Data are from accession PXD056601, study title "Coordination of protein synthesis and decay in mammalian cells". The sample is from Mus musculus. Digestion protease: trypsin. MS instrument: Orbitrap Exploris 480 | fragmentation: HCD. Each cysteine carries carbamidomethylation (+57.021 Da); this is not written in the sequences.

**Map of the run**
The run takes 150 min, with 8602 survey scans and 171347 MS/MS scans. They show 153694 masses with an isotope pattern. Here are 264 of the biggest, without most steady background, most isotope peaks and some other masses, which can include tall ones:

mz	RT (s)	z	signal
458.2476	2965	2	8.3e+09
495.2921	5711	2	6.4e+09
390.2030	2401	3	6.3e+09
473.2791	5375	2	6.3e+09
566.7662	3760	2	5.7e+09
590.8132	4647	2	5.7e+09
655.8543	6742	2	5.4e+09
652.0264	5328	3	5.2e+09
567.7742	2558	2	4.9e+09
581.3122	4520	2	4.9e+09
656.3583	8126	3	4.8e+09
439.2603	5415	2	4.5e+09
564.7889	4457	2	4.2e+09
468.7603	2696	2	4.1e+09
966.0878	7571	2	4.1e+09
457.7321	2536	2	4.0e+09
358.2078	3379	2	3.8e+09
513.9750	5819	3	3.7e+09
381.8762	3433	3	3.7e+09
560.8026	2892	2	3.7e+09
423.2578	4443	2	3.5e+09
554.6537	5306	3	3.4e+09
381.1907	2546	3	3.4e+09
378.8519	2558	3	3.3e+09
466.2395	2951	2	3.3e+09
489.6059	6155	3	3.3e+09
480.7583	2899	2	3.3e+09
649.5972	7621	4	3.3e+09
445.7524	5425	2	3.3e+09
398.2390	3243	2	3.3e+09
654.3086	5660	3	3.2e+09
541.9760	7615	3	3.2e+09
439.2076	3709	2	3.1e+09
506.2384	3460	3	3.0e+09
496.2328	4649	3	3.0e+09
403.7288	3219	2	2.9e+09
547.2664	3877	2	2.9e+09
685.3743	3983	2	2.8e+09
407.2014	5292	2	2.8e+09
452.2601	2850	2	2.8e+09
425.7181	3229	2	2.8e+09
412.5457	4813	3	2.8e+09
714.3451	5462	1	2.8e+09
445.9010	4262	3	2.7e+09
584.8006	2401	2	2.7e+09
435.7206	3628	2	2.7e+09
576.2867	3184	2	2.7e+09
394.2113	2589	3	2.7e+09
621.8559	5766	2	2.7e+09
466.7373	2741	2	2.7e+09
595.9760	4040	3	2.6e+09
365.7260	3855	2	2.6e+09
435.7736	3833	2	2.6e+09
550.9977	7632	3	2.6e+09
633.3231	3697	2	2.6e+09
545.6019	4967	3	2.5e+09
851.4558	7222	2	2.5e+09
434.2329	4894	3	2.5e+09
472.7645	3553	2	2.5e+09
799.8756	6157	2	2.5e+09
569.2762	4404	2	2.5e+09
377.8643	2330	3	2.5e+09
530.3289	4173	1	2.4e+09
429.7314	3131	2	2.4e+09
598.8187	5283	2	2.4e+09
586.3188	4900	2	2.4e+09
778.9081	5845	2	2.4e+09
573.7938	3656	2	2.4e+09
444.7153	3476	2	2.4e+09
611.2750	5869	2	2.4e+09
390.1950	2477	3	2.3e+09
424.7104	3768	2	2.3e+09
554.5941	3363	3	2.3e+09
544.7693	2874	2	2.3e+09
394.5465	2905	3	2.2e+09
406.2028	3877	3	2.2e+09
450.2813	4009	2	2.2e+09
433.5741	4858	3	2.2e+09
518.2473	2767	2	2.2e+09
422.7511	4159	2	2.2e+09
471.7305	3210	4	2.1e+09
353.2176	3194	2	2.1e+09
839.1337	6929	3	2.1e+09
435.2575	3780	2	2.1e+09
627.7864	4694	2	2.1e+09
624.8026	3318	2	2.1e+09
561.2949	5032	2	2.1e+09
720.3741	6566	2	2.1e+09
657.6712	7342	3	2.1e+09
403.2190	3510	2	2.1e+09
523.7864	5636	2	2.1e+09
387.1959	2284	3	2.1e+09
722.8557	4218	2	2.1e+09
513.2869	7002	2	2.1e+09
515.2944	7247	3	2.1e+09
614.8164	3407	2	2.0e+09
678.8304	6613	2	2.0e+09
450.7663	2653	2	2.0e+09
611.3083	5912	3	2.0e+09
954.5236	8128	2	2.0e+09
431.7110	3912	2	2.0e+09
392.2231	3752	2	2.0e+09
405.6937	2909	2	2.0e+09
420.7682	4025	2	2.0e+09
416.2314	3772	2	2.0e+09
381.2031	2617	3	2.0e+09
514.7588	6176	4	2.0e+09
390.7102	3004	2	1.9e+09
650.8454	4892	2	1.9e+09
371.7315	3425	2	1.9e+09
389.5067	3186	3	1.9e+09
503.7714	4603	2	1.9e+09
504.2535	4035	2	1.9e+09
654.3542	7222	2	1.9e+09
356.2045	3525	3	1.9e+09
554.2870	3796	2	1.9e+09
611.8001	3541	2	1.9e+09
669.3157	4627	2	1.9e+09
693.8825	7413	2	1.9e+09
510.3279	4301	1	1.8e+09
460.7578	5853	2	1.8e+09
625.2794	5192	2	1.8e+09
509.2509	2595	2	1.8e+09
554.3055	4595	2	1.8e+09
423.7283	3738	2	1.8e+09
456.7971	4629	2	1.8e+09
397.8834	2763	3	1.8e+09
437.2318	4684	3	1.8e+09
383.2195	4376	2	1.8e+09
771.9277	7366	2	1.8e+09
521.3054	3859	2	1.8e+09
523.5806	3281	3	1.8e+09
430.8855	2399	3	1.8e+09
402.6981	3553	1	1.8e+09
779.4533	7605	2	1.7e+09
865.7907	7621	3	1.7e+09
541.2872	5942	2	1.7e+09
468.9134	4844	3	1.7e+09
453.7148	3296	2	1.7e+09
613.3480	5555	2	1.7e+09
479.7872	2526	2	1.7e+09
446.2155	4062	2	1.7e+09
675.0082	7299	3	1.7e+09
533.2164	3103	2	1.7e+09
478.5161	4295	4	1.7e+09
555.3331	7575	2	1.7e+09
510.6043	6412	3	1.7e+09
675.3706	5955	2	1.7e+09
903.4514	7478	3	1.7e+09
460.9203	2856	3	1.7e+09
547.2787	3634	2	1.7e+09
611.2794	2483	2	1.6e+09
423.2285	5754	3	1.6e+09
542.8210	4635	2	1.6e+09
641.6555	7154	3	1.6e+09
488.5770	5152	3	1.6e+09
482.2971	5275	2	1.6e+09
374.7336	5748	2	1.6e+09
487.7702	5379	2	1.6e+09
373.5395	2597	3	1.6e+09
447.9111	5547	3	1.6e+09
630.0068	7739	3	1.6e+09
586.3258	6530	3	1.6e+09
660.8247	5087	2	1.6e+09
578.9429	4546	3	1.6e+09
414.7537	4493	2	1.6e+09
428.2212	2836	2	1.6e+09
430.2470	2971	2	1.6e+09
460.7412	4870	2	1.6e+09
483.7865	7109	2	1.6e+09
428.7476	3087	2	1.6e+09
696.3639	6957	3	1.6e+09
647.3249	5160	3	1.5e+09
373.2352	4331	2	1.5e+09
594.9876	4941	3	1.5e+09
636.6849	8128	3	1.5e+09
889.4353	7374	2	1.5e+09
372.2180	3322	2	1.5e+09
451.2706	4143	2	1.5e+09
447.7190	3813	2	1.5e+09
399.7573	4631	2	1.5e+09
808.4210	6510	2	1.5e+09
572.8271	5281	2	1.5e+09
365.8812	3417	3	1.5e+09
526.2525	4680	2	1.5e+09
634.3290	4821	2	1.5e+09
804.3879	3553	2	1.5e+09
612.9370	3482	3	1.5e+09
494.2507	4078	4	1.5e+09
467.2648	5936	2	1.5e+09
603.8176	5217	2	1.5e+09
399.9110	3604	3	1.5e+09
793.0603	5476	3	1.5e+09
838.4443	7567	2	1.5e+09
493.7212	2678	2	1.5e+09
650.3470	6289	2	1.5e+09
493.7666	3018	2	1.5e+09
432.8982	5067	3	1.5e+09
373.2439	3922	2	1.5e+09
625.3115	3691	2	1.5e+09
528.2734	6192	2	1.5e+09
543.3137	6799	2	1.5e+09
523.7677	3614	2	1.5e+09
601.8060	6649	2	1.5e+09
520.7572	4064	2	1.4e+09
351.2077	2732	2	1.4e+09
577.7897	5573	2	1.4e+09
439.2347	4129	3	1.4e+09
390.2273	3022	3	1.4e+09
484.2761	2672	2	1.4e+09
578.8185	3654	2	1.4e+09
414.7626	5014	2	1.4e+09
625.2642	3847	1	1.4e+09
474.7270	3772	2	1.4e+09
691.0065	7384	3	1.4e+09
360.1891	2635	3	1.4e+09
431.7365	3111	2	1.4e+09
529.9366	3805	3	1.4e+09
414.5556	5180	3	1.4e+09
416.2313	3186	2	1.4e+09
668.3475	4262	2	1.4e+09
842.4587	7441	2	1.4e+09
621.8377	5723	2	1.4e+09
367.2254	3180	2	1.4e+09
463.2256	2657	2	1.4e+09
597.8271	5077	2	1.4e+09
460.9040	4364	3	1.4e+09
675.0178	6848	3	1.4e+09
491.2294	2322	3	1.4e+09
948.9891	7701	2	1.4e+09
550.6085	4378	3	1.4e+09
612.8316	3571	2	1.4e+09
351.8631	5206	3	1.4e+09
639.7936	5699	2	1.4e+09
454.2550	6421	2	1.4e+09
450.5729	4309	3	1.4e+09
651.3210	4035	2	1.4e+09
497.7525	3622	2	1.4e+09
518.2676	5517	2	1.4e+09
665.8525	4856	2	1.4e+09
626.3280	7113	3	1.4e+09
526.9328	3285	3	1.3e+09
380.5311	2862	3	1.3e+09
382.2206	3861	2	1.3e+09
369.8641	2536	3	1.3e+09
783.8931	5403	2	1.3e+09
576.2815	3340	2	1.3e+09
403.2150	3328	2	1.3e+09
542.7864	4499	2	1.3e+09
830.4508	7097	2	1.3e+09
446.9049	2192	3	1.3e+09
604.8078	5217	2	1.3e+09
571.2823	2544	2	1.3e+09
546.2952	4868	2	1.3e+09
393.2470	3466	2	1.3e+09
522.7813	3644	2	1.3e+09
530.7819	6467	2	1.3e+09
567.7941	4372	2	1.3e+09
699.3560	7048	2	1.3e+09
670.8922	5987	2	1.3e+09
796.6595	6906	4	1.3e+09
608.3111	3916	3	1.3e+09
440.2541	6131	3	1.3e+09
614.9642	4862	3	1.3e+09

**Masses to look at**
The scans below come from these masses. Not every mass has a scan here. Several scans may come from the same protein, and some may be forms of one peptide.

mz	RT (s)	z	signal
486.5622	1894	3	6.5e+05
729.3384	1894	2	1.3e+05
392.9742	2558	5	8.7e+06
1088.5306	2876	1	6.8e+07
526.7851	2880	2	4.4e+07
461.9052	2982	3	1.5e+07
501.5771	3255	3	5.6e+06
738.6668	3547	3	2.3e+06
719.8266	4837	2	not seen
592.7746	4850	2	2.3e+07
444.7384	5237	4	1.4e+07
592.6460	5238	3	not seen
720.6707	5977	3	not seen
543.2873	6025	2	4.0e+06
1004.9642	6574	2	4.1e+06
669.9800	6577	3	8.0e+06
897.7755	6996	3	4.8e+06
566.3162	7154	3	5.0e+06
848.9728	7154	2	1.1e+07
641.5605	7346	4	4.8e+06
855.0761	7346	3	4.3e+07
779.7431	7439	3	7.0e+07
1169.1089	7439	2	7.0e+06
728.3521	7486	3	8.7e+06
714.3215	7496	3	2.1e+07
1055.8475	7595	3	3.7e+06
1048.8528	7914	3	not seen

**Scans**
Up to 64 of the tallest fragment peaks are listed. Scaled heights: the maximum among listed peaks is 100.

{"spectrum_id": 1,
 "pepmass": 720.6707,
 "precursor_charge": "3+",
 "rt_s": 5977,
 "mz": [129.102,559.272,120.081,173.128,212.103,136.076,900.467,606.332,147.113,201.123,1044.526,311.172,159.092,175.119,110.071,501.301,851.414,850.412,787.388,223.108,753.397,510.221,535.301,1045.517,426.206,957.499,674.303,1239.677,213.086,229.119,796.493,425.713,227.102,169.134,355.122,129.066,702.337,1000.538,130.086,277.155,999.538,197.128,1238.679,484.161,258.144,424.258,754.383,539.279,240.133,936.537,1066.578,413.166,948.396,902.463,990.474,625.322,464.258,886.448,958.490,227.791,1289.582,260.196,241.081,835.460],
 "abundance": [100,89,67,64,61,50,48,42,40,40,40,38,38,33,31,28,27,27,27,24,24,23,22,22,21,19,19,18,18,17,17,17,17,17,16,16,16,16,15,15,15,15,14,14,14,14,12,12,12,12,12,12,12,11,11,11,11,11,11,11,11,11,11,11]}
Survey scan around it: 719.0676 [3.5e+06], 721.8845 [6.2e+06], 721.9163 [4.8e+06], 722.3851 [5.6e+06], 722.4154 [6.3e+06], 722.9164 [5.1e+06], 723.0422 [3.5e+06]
Ranked matches:
  QDQEVEEEKSGFFAAAFAR via the M+1 peak	80%
  Q[Deamidated]DQEVEEEKSGFFAAAFAR	5%
Either deamidation, or the instrument picked a heavier isotope.
What each peak is (first sequence): 120.081 (imm. F); 175.119 (y1); 355.122 (b3-NH3); 464.258 (y4); 484.161 (b4-NH3); 535.301 (y5); 606.332 (y6); 753.397 (y7); 900.467 (y8); 957.499 (y9); 1044.526 (y10)

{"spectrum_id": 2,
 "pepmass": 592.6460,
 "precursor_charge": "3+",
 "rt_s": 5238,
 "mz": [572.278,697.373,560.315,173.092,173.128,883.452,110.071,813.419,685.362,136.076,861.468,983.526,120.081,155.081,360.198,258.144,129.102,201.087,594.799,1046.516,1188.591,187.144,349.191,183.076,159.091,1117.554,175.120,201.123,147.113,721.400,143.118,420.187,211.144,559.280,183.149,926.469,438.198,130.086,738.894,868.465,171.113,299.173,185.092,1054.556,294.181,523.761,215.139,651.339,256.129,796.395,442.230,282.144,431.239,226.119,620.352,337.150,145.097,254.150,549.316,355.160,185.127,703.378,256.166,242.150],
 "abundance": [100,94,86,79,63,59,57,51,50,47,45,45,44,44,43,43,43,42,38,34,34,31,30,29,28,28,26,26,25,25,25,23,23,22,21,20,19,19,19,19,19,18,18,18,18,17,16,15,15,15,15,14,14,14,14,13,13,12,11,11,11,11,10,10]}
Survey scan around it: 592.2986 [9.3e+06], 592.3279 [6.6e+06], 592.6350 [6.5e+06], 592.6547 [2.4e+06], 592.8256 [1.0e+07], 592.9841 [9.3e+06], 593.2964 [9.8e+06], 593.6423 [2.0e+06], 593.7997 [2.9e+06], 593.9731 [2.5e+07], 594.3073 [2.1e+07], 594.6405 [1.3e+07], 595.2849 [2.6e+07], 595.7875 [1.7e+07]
Ranked matches:
  EAVATLHKDGIEFAFK	90%
What each peak is: 110.071 (imm. H); 120.081 (imm. F); 129.102 (y1-H2O); 130.086 (y1-NH3); 147.113 (y1); 173.092 (a2); 183.076 (b2-H2O); 201.087 (b2); 242.150 (int AVA); 282.144 (b3-H2O); 294.181 (y2); 703.378 (y12++); 738.894 (y13++); 926.469 (y8); 1054.556 (y9)
Likely co-fragmented peptide: SLGLQLPDGQR, 2+, precursor 592.33. Ions: 175.120 (y1); 201.123 (b2); 258.144 (b3); 360.198 (y3); 572.278 (y5); 685.362 (y6); 813.419 (y7); 983.526 (y9)

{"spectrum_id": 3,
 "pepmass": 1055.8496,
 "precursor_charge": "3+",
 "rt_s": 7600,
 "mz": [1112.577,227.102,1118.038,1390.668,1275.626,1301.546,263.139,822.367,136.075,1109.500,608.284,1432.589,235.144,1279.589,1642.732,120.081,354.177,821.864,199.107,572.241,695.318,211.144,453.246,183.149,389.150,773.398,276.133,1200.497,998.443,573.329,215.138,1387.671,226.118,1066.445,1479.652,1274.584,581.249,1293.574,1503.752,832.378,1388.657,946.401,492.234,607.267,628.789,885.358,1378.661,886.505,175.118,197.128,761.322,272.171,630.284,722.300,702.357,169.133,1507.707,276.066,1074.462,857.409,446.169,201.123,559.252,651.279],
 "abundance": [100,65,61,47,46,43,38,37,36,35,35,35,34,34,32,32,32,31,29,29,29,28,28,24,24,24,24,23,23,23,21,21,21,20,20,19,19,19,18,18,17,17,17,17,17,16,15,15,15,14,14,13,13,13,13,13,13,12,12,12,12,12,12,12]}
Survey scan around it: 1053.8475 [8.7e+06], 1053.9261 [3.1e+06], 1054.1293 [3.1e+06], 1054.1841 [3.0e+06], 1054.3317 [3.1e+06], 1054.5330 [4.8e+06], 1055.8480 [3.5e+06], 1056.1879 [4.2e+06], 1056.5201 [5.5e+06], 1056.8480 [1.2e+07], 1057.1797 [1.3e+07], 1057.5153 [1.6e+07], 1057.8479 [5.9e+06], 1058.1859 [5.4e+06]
Ranked matches:
  QRDTEMGQQSLLFQIDYPEIAEGIMPR	99%
What each peak is: 120.081 (imm. F); 136.075 (imm. Y); 175.118 (y1); 272.171 (y2); 446.169 (int EMGQ); 572.241 (b10-H2O++); 581.249 (b10++); 628.789 (b11-H2O++); 630.284 (b5); 702.357 (y6); 761.322 (b6); 773.398 (y7); 946.401 (b8); 1074.462 (b9); 1112.577 (y10); 1274.584 (b11); 1275.626 (y11); 1387.671 (b12); 1390.668 (y12); 1503.752 (y13)

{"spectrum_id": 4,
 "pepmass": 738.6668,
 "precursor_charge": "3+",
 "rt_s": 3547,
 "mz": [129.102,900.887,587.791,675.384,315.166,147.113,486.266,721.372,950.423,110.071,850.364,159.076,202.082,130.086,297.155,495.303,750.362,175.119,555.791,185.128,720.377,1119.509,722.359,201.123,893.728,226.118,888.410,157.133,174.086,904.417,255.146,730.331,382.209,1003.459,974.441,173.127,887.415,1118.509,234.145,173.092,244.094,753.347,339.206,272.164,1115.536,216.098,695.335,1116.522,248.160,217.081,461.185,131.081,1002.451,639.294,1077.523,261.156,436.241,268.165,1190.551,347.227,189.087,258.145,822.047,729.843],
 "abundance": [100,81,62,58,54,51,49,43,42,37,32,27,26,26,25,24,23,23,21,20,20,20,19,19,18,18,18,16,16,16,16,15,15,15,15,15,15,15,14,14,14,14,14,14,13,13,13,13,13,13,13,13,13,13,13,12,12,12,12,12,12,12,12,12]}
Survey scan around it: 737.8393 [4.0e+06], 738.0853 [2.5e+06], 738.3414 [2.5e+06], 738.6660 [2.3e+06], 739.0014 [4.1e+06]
Ranked matches:
  NSLVTGGEDDRMSVNSGSSSSK	90%
What each peak is: 129.102 (y1-H2O); 130.086 (y1-NH3); 147.113 (y1); 174.086 (a2); 202.082 (b2); 216.098 (int TGG); 234.145 (y2); 244.094 (int GGE); 258.145 (int VTG); 297.155 (b3-H2O); 315.166 (b3); 639.294 (y7); 850.364 (y17++); 900.887 (y18++); 950.423 (y19++)

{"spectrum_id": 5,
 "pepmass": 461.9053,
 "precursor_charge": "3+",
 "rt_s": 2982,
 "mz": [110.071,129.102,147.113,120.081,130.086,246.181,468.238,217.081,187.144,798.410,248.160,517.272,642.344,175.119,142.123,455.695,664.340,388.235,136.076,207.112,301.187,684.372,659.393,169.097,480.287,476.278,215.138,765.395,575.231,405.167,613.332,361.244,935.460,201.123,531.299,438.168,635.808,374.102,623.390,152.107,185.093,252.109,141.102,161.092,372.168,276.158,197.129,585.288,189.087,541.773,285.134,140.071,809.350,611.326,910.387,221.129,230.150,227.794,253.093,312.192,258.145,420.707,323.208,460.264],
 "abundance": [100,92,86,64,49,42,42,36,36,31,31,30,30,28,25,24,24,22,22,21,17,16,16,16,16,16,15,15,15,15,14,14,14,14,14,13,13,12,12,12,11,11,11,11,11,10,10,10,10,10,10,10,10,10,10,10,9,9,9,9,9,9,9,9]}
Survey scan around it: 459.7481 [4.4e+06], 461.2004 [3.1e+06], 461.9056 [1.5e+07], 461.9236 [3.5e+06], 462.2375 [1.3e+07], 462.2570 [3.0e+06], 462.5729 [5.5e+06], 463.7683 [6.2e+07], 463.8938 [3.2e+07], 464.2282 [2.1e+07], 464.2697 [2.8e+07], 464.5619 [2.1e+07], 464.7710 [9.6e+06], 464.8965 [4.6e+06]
Ranked matches:
  LTSFHNAHDLTK	99%
What each peak is: 110.071 (imm. H); 120.081 (imm. F); 129.102 (y1-H2O); 130.086 (y1-NH3); 147.113 (y1); 161.092 (int TS-CO); 187.144 (a2); 189.087 (int TS); 197.129 (b2-H2O); 215.138 (b2); 230.150 (y2-H2O); 248.160 (y2); 252.109 (int HN); 253.093 (int HD); 285.134 (int FH); 361.244 (y3); 372.168 (int SFH); 468.238 (y8++); 476.278 (y4); 541.773 (y9++); 585.288 (y10++); 613.332 (y5); 635.808 (y11++); 684.372 (y6); 798.410 (y7); 935.460 (y8)

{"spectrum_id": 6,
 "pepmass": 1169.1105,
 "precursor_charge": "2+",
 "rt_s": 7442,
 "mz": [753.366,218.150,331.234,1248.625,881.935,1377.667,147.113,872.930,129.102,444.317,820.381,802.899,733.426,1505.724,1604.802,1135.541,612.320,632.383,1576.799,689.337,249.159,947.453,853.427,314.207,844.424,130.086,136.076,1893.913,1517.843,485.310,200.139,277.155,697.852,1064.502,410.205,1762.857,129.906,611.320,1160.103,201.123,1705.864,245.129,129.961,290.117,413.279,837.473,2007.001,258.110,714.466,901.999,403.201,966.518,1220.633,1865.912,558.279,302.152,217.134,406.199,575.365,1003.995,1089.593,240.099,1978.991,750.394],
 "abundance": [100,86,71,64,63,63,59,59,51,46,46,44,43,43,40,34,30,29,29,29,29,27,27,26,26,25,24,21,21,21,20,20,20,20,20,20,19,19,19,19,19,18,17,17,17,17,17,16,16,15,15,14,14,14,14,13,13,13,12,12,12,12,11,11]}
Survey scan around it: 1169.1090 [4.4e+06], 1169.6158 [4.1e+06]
Ranked matches:
  YLEEERPFAIEQVTGMLLAK	99%
What each peak is: 129.102 (y1-H2O); 130.086 (y1-NH3); 136.076 (imm. Y); 147.113 (y1); 200.139 (y2-H2O); 201.123 (y2-NH3); 217.134 (int PF-CO); 218.150 (y2); 240.099 (int EQ-H2O); 245.129 (int PF); 249.159 (a2); 258.110 (int EQ); 277.155 (b2); 290.117 (int TGM); 302.152 (int GML); 314.207 (y3-NH3); 331.234 (y3); 403.201 (int TGML); 406.199 (b3); 444.317 (y4); 575.365 (y5); 632.383 (y6); 689.337 (b11++); 733.426 (y7); 753.366 (b12++); 802.899 (b13++); 820.381 (b6); 837.473 (y15++); 844.424 (b14-H2O++); 853.427 (b14++); 872.930 (b15-H2O++); 881.935 (b15++); 901.999 (y16++); 947.453 (b16++); 966.518 (y17++); 1003.995 (b17++); 1064.502 (b8); 1089.593 (y10); 1135.541 (b9); 1160.103 (precursor-H2O++); 1220.633 (a10); 1248.625 (b10); 1377.667 (b11); 1505.724 (b12); 1517.843 (y14); 1576.799 (a13); 1604.802 (b13); 1705.864 (b14); 1762.857 (b15); 1865.912 (a16); 1893.913 (b16); 1978.991 (a17); 2007.001 (b17)

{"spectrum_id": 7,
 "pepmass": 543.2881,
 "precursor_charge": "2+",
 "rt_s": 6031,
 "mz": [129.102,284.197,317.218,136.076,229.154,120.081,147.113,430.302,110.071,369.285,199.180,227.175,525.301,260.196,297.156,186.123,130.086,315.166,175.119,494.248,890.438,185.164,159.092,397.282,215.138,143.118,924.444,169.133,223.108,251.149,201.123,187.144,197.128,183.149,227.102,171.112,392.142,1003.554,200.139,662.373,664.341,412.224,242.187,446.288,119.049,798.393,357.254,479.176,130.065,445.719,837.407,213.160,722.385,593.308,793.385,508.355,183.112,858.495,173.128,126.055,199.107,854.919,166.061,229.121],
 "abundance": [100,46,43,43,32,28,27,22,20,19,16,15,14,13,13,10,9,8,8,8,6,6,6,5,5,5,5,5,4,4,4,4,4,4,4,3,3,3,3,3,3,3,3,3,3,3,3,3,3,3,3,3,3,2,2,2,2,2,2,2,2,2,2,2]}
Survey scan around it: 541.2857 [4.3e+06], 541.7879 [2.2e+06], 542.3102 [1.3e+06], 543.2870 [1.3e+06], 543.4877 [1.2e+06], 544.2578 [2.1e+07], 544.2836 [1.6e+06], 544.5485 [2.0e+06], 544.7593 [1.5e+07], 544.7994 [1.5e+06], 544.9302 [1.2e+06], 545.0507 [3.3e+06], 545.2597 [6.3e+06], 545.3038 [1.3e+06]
Ranked matches: none found

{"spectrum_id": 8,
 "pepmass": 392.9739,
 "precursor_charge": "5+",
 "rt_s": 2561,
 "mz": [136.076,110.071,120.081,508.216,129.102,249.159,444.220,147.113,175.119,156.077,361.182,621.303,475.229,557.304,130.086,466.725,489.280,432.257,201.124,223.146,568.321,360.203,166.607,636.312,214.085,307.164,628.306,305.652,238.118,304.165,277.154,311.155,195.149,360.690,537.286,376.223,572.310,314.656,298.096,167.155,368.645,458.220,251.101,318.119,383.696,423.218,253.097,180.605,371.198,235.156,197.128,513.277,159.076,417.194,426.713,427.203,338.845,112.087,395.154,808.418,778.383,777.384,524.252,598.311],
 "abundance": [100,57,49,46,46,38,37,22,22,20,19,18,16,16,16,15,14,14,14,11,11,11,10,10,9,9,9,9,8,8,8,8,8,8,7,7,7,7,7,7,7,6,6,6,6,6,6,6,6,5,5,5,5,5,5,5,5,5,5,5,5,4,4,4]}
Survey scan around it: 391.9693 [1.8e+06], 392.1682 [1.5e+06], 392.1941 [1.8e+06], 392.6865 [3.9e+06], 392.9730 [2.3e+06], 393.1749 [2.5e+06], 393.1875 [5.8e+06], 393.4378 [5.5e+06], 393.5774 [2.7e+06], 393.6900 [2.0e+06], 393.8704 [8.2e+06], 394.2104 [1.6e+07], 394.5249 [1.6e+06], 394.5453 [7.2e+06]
Ranked matches:
  CHAEHTPEEEIDHTGAK	99%
What each peak is: 110.071 (imm. H); 129.102 (y1-H2O); 130.086 (y1-NH3); 147.113 (y1); 201.124 (y2-NH3); 298.096 (b2); 305.652 (y6-H2O++); 314.656 (y6++); 318.119 (b5++); 368.645 (b6++); 371.198 (y7++); 376.223 (y4); 426.713 (y8-H2O++); 427.203 (y8-NH3++); 513.277 (y5); 628.306 (y6)

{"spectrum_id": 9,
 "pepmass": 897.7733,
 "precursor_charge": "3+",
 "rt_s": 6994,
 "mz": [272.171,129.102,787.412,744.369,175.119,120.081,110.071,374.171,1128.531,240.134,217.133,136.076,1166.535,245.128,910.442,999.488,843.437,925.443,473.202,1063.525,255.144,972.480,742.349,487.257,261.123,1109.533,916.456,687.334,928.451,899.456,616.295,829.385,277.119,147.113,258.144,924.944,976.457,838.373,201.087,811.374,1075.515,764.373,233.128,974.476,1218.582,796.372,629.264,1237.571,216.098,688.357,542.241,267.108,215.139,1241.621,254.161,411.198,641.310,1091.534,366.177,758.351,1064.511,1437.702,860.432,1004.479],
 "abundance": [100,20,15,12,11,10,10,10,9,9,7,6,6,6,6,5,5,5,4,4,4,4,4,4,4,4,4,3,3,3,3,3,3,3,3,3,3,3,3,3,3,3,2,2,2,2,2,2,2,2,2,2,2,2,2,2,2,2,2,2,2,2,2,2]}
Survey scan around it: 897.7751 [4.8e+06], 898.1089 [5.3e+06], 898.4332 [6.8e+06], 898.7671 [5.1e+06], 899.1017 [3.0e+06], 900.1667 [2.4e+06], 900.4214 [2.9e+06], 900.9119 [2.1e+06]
Ranked matches:
  KEPFELEAFYTNLHEVPYPDPR	90%
What each peak is: 110.071 (imm. H); 120.081 (imm. F); 136.076 (imm. Y); 175.119 (y1); 201.087 (int EA); 216.098 (int TN); 217.133 (int PF-CO); 233.128 (int PY-CO); 240.134 (b2-H2O); 245.128 (int PF); 254.161 (y2-H2O); 255.144 (y2-NH3); 258.144 (b2); 261.123 (int PY); 267.108 (int HE); 272.171 (y2); 277.119 (int FE); 366.177 (int HEV); 374.171 (int EPF); 473.202 (int PYPD); 487.257 (int PFEL); 616.295 (int PFELE); 687.334 (int PFELEA); 744.369 (y6); 843.437 (y7); 860.432 (b14++); 924.944 (b15++); 925.443 (b15++ 13C); 972.480 (y8); 974.476 (b16++); 1091.534 (b9); 1109.533 (y9); 1237.571 (b10-NH3); 1437.702 (y12)

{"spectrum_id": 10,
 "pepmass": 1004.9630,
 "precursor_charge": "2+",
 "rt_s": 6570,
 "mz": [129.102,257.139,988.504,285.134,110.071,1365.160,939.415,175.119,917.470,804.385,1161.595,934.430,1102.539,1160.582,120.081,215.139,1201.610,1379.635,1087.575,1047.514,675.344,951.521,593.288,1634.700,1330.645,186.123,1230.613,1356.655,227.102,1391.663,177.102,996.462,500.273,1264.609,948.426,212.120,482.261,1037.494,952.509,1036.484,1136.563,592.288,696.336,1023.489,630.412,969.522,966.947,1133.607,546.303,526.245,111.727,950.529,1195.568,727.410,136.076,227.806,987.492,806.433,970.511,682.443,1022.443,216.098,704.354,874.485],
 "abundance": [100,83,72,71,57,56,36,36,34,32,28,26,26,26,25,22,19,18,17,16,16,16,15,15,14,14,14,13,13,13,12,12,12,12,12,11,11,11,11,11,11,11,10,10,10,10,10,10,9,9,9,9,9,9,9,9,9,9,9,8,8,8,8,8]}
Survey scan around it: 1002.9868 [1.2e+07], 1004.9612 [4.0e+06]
Ranked matches:
  SKNNWDQ[Deamidated]VDDFNWLAR	40%
  KSNNWDQ[Deamidated]VDDFNWLAR	5%
The peaks leave doubt about the order of one residue pair.
What each peak is (first sequence): 120.081 (imm. F); 175.119 (y1); 806.433 (y6); 996.462 (precursor-NH3++); 1036.484 (y8); 1037.494 (y8 13C); 1264.609 (y10); 1379.635 (y11)

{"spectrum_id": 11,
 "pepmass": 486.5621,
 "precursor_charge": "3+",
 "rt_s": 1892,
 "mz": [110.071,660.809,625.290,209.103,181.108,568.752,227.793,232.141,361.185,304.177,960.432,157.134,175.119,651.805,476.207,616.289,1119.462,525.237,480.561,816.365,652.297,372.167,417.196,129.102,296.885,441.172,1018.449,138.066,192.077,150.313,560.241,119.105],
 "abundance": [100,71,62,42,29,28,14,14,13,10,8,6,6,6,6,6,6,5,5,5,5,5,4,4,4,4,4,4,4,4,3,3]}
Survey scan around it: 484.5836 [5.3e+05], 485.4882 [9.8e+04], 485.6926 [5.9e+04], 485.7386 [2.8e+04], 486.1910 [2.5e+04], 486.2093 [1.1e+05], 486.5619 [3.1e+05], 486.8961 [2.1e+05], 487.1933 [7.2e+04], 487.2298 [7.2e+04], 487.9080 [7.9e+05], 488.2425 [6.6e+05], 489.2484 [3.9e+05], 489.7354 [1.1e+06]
Ranked matches:
  HALSSENSRDEGR	99%
What each peak is: 110.071 (imm. H); 175.119 (y1); 181.108 (a2); 209.103 (b2); 232.141 (y2); 304.177 (b3-H2O); 361.185 (y3); 417.196 (y7++); 476.207 (y4); 480.561 (precursor-H2O+++); 525.237 (y9++); 560.241 (y10-NH3++); 568.752 (y10++); 616.289 (y11-H2O++); 625.290 (b6); 651.805 (y12-H2O++); 652.297 (y12-NH3++); 660.809 (y12++); 816.365 (y7-NH3); 1119.462 (y10-NH3)

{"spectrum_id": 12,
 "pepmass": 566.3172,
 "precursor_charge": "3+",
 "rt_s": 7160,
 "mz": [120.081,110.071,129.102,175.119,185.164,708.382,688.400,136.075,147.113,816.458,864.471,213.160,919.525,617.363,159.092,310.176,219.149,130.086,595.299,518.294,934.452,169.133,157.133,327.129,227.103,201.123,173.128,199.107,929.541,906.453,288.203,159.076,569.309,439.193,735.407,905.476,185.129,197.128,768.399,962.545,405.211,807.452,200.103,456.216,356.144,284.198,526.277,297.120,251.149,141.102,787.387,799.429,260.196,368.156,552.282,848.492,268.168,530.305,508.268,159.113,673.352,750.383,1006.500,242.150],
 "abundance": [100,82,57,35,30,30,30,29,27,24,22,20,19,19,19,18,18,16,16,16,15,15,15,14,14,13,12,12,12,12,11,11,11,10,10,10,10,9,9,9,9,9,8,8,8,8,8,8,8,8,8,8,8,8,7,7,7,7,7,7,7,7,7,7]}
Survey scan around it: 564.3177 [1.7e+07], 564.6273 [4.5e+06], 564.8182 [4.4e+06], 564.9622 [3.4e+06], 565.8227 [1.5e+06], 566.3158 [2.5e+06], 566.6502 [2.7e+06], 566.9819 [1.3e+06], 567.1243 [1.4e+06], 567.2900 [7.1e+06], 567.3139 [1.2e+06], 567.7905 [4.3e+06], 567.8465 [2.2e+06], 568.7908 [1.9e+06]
Ranked matches:
  QGQAALAQLQAVLTER	99%
What each peak is: 175.119 (y1); 284.198 (int AVL); 297.120 (b3-NH3); 368.156 (b4-NH3); 405.211 (y3); 439.193 (b5-NH3); 456.216 (b5); 518.294 (y4); 552.282 (b6-NH3); 569.309 (b6); 617.363 (y5); 688.400 (y6); 750.383 (b8-H2O); 768.399 (b8); 799.429 (y7-NH3); 816.458 (y7); 864.471 (b9-NH3); 929.541 (y8)

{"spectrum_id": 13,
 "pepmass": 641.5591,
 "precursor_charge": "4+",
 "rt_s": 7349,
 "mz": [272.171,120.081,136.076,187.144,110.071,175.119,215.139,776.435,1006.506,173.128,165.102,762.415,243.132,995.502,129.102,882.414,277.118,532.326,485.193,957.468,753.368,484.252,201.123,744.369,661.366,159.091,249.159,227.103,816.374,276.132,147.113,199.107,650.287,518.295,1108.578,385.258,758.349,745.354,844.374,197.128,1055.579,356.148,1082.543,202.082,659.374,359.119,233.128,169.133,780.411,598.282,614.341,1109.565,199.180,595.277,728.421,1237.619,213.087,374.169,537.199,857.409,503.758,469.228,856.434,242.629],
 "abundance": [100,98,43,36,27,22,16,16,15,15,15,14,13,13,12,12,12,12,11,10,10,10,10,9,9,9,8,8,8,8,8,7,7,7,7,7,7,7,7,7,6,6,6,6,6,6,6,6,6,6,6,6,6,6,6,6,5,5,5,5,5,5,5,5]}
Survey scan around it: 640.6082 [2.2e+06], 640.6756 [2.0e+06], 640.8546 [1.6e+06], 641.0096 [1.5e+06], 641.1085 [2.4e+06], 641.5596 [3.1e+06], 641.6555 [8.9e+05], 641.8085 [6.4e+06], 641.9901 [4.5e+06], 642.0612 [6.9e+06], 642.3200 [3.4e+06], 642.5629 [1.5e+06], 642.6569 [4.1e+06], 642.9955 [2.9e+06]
Against scan 9, the neutral mass is about 128.09 Da lighter. The peaks in common include scan 9's y1, y2 and y6.
Ranked matches:
  EPFELEAFYTNLHEVPYPDPR	90%
What each peak is: 110.071 (imm. H); 120.081 (imm. F); 136.076 (imm. Y); 169.133 (int VP-CO); 175.119 (y1); 197.128 (int VP); 199.107 (a2); 213.087 (int PD); 215.139 (int EL-CO); 227.103 (b2); 242.629 (y4++); 243.132 (int EL); 272.171 (y2); 277.118 (int FE); 374.169 (b3); 484.252 (y4); 598.282 (b5-H2O); 744.369 (y6); 816.374 (b7)

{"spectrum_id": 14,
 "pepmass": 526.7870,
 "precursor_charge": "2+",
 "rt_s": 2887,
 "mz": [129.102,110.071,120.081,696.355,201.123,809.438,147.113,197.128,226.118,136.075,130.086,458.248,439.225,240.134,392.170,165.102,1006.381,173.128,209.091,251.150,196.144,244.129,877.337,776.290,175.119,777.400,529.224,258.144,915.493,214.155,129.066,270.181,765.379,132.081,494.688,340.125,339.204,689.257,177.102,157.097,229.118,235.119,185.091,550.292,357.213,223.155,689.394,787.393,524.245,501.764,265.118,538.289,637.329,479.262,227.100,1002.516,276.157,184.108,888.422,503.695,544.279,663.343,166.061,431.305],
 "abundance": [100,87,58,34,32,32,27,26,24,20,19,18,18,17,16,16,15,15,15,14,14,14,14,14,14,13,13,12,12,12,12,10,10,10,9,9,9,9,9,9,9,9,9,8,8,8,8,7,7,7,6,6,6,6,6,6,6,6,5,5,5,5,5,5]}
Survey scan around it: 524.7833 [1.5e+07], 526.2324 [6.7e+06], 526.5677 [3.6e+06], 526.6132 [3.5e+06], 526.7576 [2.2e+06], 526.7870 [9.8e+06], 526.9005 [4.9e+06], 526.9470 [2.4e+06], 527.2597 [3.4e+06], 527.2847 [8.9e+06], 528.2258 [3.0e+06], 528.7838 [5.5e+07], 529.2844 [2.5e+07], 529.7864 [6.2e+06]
Ranked matches:
  DKLGTVYEK	90%
What each peak is: 129.102 (y1-H2O); 130.086 (y1-NH3); 136.075 (imm. Y); 147.113 (y1); 226.118 (b2-H2O); 227.100 (b2-NH3); 244.129 (b2); 258.144 (b5++); 276.157 (y2); 339.204 (b3-H2O); 357.213 (b3); 538.289 (y4); 696.355 (y6); 809.438 (y7)
Likely co-fragmented peptide: DLLHPSPEEEKRK, 3+, precursor 526.61. Ions: 229.118 (b2); 431.305 (y3); 479.262 (b4); 663.343 (b6); 689.394 (y5); 915.493 (y7); 1002.516 (y8)

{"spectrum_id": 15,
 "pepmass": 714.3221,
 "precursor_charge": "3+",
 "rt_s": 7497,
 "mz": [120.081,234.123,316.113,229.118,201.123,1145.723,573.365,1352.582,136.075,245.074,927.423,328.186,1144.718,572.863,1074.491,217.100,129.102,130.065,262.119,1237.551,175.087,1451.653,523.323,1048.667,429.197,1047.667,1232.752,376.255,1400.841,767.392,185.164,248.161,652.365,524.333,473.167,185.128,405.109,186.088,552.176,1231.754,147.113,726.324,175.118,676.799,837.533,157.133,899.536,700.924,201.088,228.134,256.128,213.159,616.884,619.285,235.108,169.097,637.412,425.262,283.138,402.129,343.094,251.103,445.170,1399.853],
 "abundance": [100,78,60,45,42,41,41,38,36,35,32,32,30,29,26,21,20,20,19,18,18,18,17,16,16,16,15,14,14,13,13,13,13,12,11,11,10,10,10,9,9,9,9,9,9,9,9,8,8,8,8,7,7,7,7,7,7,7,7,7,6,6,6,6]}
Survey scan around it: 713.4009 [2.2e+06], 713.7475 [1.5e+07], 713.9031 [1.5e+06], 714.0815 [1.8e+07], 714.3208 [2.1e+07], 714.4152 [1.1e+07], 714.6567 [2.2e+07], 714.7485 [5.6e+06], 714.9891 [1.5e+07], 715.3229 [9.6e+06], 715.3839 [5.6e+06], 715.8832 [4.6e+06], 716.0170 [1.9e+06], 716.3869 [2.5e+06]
Ranked matches:
  NFDEALVDYFCDEFKTK	99%
What each peak is: 120.081 (imm. F); 129.102 (y1-H2O); 136.075 (imm. Y); 147.113 (y1); 234.123 (a2); 248.161 (y2); 262.119 (b2); 316.113 (int DEA); 376.255 (y3); 405.109 (int CDE); 429.197 (int DEAL); 523.323 (y4); 552.176 (int FCDE); 619.285 (y9++); 652.365 (y5); 676.799 (y10++); 726.324 (y11++); 767.392 (y6); 927.423 (y7); 1074.491 (y8); 1237.551 (y9); 1352.582 (y10); 1451.653 (y11)
Likely co-fragmented peptide: DIVINANPASPPLSLLVLHR, 3+, precursor 713.75. Ions: 175.118 (y1); 229.118 (b2); 328.186 (b3); 425.262 (y3); 524.333 (y4); 637.412 (y5); 837.533 (y7); 1047.667 (y9); 1144.718 (y10); 1231.754 (y11)

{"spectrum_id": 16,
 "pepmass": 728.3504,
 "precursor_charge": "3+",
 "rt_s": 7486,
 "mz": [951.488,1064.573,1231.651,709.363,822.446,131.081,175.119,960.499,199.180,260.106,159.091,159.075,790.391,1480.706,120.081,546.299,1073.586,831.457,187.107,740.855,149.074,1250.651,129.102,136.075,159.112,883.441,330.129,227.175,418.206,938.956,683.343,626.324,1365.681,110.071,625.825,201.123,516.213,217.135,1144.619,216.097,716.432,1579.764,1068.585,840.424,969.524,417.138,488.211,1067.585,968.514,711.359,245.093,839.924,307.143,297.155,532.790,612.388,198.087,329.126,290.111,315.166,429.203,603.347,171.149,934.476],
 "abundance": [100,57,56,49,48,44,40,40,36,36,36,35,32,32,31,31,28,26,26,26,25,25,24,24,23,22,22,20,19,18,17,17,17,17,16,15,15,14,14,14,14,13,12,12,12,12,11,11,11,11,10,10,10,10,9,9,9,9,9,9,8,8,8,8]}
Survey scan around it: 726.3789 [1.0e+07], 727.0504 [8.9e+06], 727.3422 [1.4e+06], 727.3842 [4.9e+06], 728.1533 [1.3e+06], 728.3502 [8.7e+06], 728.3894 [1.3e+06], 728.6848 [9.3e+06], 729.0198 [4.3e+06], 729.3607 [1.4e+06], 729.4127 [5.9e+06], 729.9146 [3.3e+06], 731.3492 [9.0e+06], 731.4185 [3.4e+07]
Ranked matches:
  SAMQSVVDDWIELYKQDR	99%
What each peak is: 131.081 (a2); 136.075 (imm. Y); 159.075 (b2); 159.091 (imm. W); 159.112 (int SV-CO); 175.119 (y1); 187.107 (int SV); 198.087 (int QS-H2O); 216.097 (int QS); 260.106 (int MQ); 297.155 (int QSV-H2O); 315.166 (int QSV); 330.129 (int VDD); 417.138 (int DDW); 418.206 (y3); 532.790 (y8++); 546.299 (y4); 625.825 (y9++); 626.324 (y9++ 13C); 683.343 (y10++); 709.363 (y5); 740.855 (y11++); 790.391 (y12++); 822.446 (y6); 839.924 (y13++); 840.424 (y13++ 13C); 951.488 (y7); 1064.573 (y8); 1250.651 (y9); 1365.681 (y10); 1480.706 (y11); 1579.764 (y12)

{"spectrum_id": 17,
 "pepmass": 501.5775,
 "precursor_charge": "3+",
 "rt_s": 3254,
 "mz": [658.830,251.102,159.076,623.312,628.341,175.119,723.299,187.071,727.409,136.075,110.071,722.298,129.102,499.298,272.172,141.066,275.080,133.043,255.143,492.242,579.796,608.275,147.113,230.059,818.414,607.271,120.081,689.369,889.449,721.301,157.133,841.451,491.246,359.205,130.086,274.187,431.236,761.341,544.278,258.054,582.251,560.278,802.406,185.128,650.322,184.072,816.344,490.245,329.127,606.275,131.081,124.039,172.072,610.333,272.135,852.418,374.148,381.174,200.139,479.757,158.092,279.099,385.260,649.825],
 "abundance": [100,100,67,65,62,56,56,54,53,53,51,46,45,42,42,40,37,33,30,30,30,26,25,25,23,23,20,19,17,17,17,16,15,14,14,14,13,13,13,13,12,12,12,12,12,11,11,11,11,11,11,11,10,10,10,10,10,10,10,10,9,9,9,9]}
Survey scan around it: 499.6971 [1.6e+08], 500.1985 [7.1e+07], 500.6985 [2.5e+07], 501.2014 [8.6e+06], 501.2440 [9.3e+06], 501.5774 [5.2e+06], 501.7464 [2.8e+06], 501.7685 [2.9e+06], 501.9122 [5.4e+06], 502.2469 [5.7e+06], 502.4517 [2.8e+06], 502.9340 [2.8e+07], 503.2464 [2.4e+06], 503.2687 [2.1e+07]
Ranked matches:
  GEASAERLEEAANR	99%
What each peak is: 158.092 (y1-NH3); 159.076 (a2); 175.119 (y1); 187.071 (b2); 272.135 (y2-NH3); 431.236 (y4); 479.757 (y8++); 544.278 (y9++); 560.278 (y5); 579.796 (y10++); 623.312 (y11++); 649.825 (y12-H2O++); 650.322 (y12-NH3++); 658.830 (y12++); 802.406 (y7)
Likely co-fragmented peptide: CNVENLPR, 2+, precursor 501.24. Ions: 272.172 (y2); 275.080 (b2); 374.148 (b3); 499.298 (y4); 628.341 (y5); 727.409 (y6); 841.451 (y7)

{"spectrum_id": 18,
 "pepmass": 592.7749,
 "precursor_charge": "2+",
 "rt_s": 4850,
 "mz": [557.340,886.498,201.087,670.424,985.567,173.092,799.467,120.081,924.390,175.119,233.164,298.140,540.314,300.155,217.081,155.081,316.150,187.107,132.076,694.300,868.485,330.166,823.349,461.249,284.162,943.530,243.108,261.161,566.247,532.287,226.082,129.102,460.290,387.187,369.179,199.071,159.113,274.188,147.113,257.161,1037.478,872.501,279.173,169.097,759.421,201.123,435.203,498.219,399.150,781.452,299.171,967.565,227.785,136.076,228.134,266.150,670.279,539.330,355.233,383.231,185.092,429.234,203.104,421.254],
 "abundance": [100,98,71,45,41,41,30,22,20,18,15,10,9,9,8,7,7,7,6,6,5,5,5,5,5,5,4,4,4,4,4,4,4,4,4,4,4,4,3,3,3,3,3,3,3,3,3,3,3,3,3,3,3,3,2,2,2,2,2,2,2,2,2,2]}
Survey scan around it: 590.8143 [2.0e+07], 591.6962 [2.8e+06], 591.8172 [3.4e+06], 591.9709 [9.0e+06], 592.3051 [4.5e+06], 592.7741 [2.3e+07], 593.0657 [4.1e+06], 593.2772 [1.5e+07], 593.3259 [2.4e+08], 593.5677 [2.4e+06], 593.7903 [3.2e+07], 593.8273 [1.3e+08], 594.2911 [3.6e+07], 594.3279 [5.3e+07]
Ranked matches:
  FLTEQMMER	90%
What each peak is: 120.081 (imm. F); 175.119 (y1); 233.164 (a2); 261.161 (b2); 435.203 (y3); 566.247 (y4); 694.300 (y5); 823.349 (y6); 924.390 (y7); 1037.478 (y8)

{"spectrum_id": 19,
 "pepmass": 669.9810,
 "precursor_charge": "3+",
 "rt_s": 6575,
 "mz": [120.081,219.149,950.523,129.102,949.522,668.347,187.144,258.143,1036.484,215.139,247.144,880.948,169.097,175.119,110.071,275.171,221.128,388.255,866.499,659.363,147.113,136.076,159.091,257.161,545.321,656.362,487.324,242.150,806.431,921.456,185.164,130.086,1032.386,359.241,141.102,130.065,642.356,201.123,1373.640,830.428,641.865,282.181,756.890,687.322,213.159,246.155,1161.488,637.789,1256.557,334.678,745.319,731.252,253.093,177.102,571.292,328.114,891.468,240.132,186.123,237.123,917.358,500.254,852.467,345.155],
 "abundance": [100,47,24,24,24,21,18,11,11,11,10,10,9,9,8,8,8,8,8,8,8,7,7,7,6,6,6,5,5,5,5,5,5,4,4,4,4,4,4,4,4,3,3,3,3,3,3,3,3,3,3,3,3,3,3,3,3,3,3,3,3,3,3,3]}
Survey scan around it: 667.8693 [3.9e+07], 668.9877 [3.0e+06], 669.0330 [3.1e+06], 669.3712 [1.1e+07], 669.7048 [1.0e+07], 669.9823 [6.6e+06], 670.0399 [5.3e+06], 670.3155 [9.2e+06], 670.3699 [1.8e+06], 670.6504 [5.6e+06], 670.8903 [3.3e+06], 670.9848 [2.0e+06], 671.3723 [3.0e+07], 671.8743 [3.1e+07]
Ranked matches:
  SKNNWDQVDDFNWLAR	99%
What each peak is: 120.081 (imm. F); 159.091 (imm. W); 175.119 (y1); 246.155 (y2); 359.241 (y3); 545.321 (y4); 659.363 (y5); 745.319 (b6); 806.431 (y6); 921.456 (y7); 1036.484 (y8)
Likely co-fragmented peptide: TLLATVDETIPALPASTHR, 3+, precursor 669.37. Ions: 215.139 (b2); 500.254 (y4); 571.292 (y5); 668.347 (y6); 852.467 (y8); 949.522 (y9)

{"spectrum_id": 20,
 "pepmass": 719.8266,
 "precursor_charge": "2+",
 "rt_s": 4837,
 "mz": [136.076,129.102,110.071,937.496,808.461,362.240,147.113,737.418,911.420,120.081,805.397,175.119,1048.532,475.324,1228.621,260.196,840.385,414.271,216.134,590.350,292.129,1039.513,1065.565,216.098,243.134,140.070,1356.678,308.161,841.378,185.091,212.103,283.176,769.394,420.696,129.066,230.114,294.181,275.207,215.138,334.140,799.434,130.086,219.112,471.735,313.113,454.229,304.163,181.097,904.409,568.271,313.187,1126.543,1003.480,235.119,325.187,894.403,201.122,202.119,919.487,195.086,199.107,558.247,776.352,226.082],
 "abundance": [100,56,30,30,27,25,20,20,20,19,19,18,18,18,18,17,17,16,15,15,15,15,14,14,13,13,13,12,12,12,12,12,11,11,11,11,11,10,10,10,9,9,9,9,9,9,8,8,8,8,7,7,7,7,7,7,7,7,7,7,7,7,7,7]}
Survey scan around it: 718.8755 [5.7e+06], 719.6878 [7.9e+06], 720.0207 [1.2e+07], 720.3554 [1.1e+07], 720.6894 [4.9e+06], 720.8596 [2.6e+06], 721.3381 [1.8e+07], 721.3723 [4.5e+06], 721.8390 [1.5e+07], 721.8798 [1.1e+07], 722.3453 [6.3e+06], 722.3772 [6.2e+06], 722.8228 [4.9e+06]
Ranked matches: unassigned
Several fragments fit a peptide of similar m/z: QTIENSQGAYQEAFDISKK, 3+, precursor 719.68. Ions: 147.113 (y1); 230.114 (b2); 275.207 (y2); 362.240 (y3); 475.324 (y4); 590.350 (y5); 737.418 (y6); 808.461 (y7); 937.496 (y8); 1228.621 (y10); 1356.678 (y12)

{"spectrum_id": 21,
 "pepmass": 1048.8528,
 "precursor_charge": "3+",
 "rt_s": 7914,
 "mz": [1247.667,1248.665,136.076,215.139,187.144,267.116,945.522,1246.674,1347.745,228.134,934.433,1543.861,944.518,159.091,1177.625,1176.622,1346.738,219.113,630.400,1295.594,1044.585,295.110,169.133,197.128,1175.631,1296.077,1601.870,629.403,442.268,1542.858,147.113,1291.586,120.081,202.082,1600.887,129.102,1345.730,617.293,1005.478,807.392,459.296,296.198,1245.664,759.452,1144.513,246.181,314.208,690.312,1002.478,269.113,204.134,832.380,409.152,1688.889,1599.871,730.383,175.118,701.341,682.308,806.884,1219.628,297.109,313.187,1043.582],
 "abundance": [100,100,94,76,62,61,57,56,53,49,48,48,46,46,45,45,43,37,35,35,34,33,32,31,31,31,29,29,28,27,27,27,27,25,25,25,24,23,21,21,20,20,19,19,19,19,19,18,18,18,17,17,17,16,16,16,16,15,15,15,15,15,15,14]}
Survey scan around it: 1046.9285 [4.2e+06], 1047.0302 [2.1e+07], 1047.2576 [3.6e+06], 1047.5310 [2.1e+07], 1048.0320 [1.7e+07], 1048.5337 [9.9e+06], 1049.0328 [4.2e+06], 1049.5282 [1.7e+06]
Ranked matches:
  TLVQLPTSSMLLYYFDHEAPFGPEEMK via the M+1 peak	90%
What each peak is: 120.081 (imm. F); 129.102 (y1-H2O); 136.076 (imm. Y); 147.113 (y1); 187.144 (a2); 197.128 (b2-H2O); 215.139 (b2); 296.198 (b3-H2O); 314.208 (b3); 442.268 (b4); 617.293 (int PTSSML); 690.312 (y6); 934.433 (y8); 1005.478 (y9)

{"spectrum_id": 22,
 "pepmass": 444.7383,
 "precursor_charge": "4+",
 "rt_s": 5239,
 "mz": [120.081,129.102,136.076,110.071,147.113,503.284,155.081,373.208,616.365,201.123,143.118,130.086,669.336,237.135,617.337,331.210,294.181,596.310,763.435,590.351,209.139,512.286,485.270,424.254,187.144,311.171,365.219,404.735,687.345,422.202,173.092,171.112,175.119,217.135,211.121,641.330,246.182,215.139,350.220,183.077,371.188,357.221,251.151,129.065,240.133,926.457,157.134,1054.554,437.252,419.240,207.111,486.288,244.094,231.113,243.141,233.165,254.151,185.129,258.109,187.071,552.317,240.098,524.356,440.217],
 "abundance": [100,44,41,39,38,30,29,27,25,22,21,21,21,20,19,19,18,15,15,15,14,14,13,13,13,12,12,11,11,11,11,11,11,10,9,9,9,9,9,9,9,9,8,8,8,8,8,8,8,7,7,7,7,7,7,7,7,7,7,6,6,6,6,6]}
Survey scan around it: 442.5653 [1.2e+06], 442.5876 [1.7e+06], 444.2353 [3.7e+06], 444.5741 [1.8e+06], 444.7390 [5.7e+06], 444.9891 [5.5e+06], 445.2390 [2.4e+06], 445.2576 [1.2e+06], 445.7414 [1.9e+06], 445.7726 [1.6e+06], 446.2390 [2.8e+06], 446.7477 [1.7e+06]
Same neutral mass as scan 2, in a different charge state and at about the same time. Recurring here: scan 2's y1, y2, y8 and y9.
Ranked matches:
  EAVATLHKDGIEFAFK	99%
What each peak is: 110.071 (imm. H); 120.081 (imm. F); 129.102 (y1-H2O); 130.086 (y1-NH3); 147.113 (y1); 173.092 (a2); 183.077 (b2-H2O); 294.181 (y2); 365.219 (y3); 371.188 (b4); 512.286 (y4); 596.310 (y10++); 641.330 (y5); 926.457 (y8); 1054.554 (y9)

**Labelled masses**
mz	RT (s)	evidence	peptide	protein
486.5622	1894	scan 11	HALSSENSRDEGR	a variant or close relative of Osbpl3
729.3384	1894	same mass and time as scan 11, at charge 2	HALSSENSRDEGR	a variant or close relative of Osbpl3
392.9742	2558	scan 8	CHAEHTPEEEIDHTGAK	Hspa4l
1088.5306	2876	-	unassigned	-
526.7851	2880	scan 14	DKLGTVYEK	Hspa4l
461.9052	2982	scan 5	LTSFHNAHDLTK	Stag1
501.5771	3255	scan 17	GEASAERLEEAANR	Tbcc
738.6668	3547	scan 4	NSLVTGGEDDRMSVNSGSSSSK	Stag1
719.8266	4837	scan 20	unassigned	-
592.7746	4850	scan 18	FLTEQMMER	Stag1
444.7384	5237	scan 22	EAVATLHKDGIEFAFK	Stag1
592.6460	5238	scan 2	EAVATLHKDGIEFAFK	Stag1
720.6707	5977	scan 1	QDQEVEEEKSGFFAAAFAR via the M+1 peak (uncertain)	Tbcc
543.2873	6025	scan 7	unassigned	-
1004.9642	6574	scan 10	SKNNWDQ[Deamidated]VDDFNWLAR (only a guess)	Tbcc, if the peptide is right
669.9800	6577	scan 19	SKNNWDQVDDFNWLAR	Tbcc
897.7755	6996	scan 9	KEPFELEAFYTNLHEVPYPDPR	Hspa4l
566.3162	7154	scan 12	QGQAALAQLQAVLTER	Tbcc
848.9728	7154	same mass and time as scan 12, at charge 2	QGQAALAQLQAVLTER	Tbcc
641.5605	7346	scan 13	EPFELEAFYTNLHEVPYPDPR	Hspa4l
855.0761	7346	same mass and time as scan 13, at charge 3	EPFELEAFYTNLHEVPYPDPR	Hspa4l
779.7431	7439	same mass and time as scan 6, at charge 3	YLEEERPFAIEQVTGMLLAK	Hspa4l
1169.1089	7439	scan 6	YLEEERPFAIEQVTGMLLAK	Hspa4l
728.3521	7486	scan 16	SAMQSVVDDWIELYKQDR	Stag1
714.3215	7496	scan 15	NFDEALVDYFCDEFKTK	Hspa4l
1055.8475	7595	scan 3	QRDTEMGQQSLLFQIDYPEIAEGIMPR	Sf3a2
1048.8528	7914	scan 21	TLVQLPTSSMLLYYFDHEAPFGPEEMK via the M+1 peak	Tbcel

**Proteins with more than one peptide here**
- Scans 1, 12, 17 and 19: 4 peptides of Tubulin-specific chaperone C (Tbcc, Q8VCN9). These scans cover residues 47-65, 76-89, 111-126 and 306-321 of its 341 residues. Scan 10 may belong here too.
- Scans 2, 4, 5, 16, 18 and 22: 5 peptides of Cohesin subunit SA-1 (Stag1, Q9D3E6). These scans cover residues 96-113, 698-709, 972-987, 1029-1037 and 1050-1071 of its 1258 residues.
- Scans 6, 8, 9, 13, 14 and 15: 6 peptides of Heat shock 70 kDa protein 4L (Hspa4l, P48722). These scans cover residues 105-124, 235-251, 437-458, 540-556 and 633-641 of its 838 residues.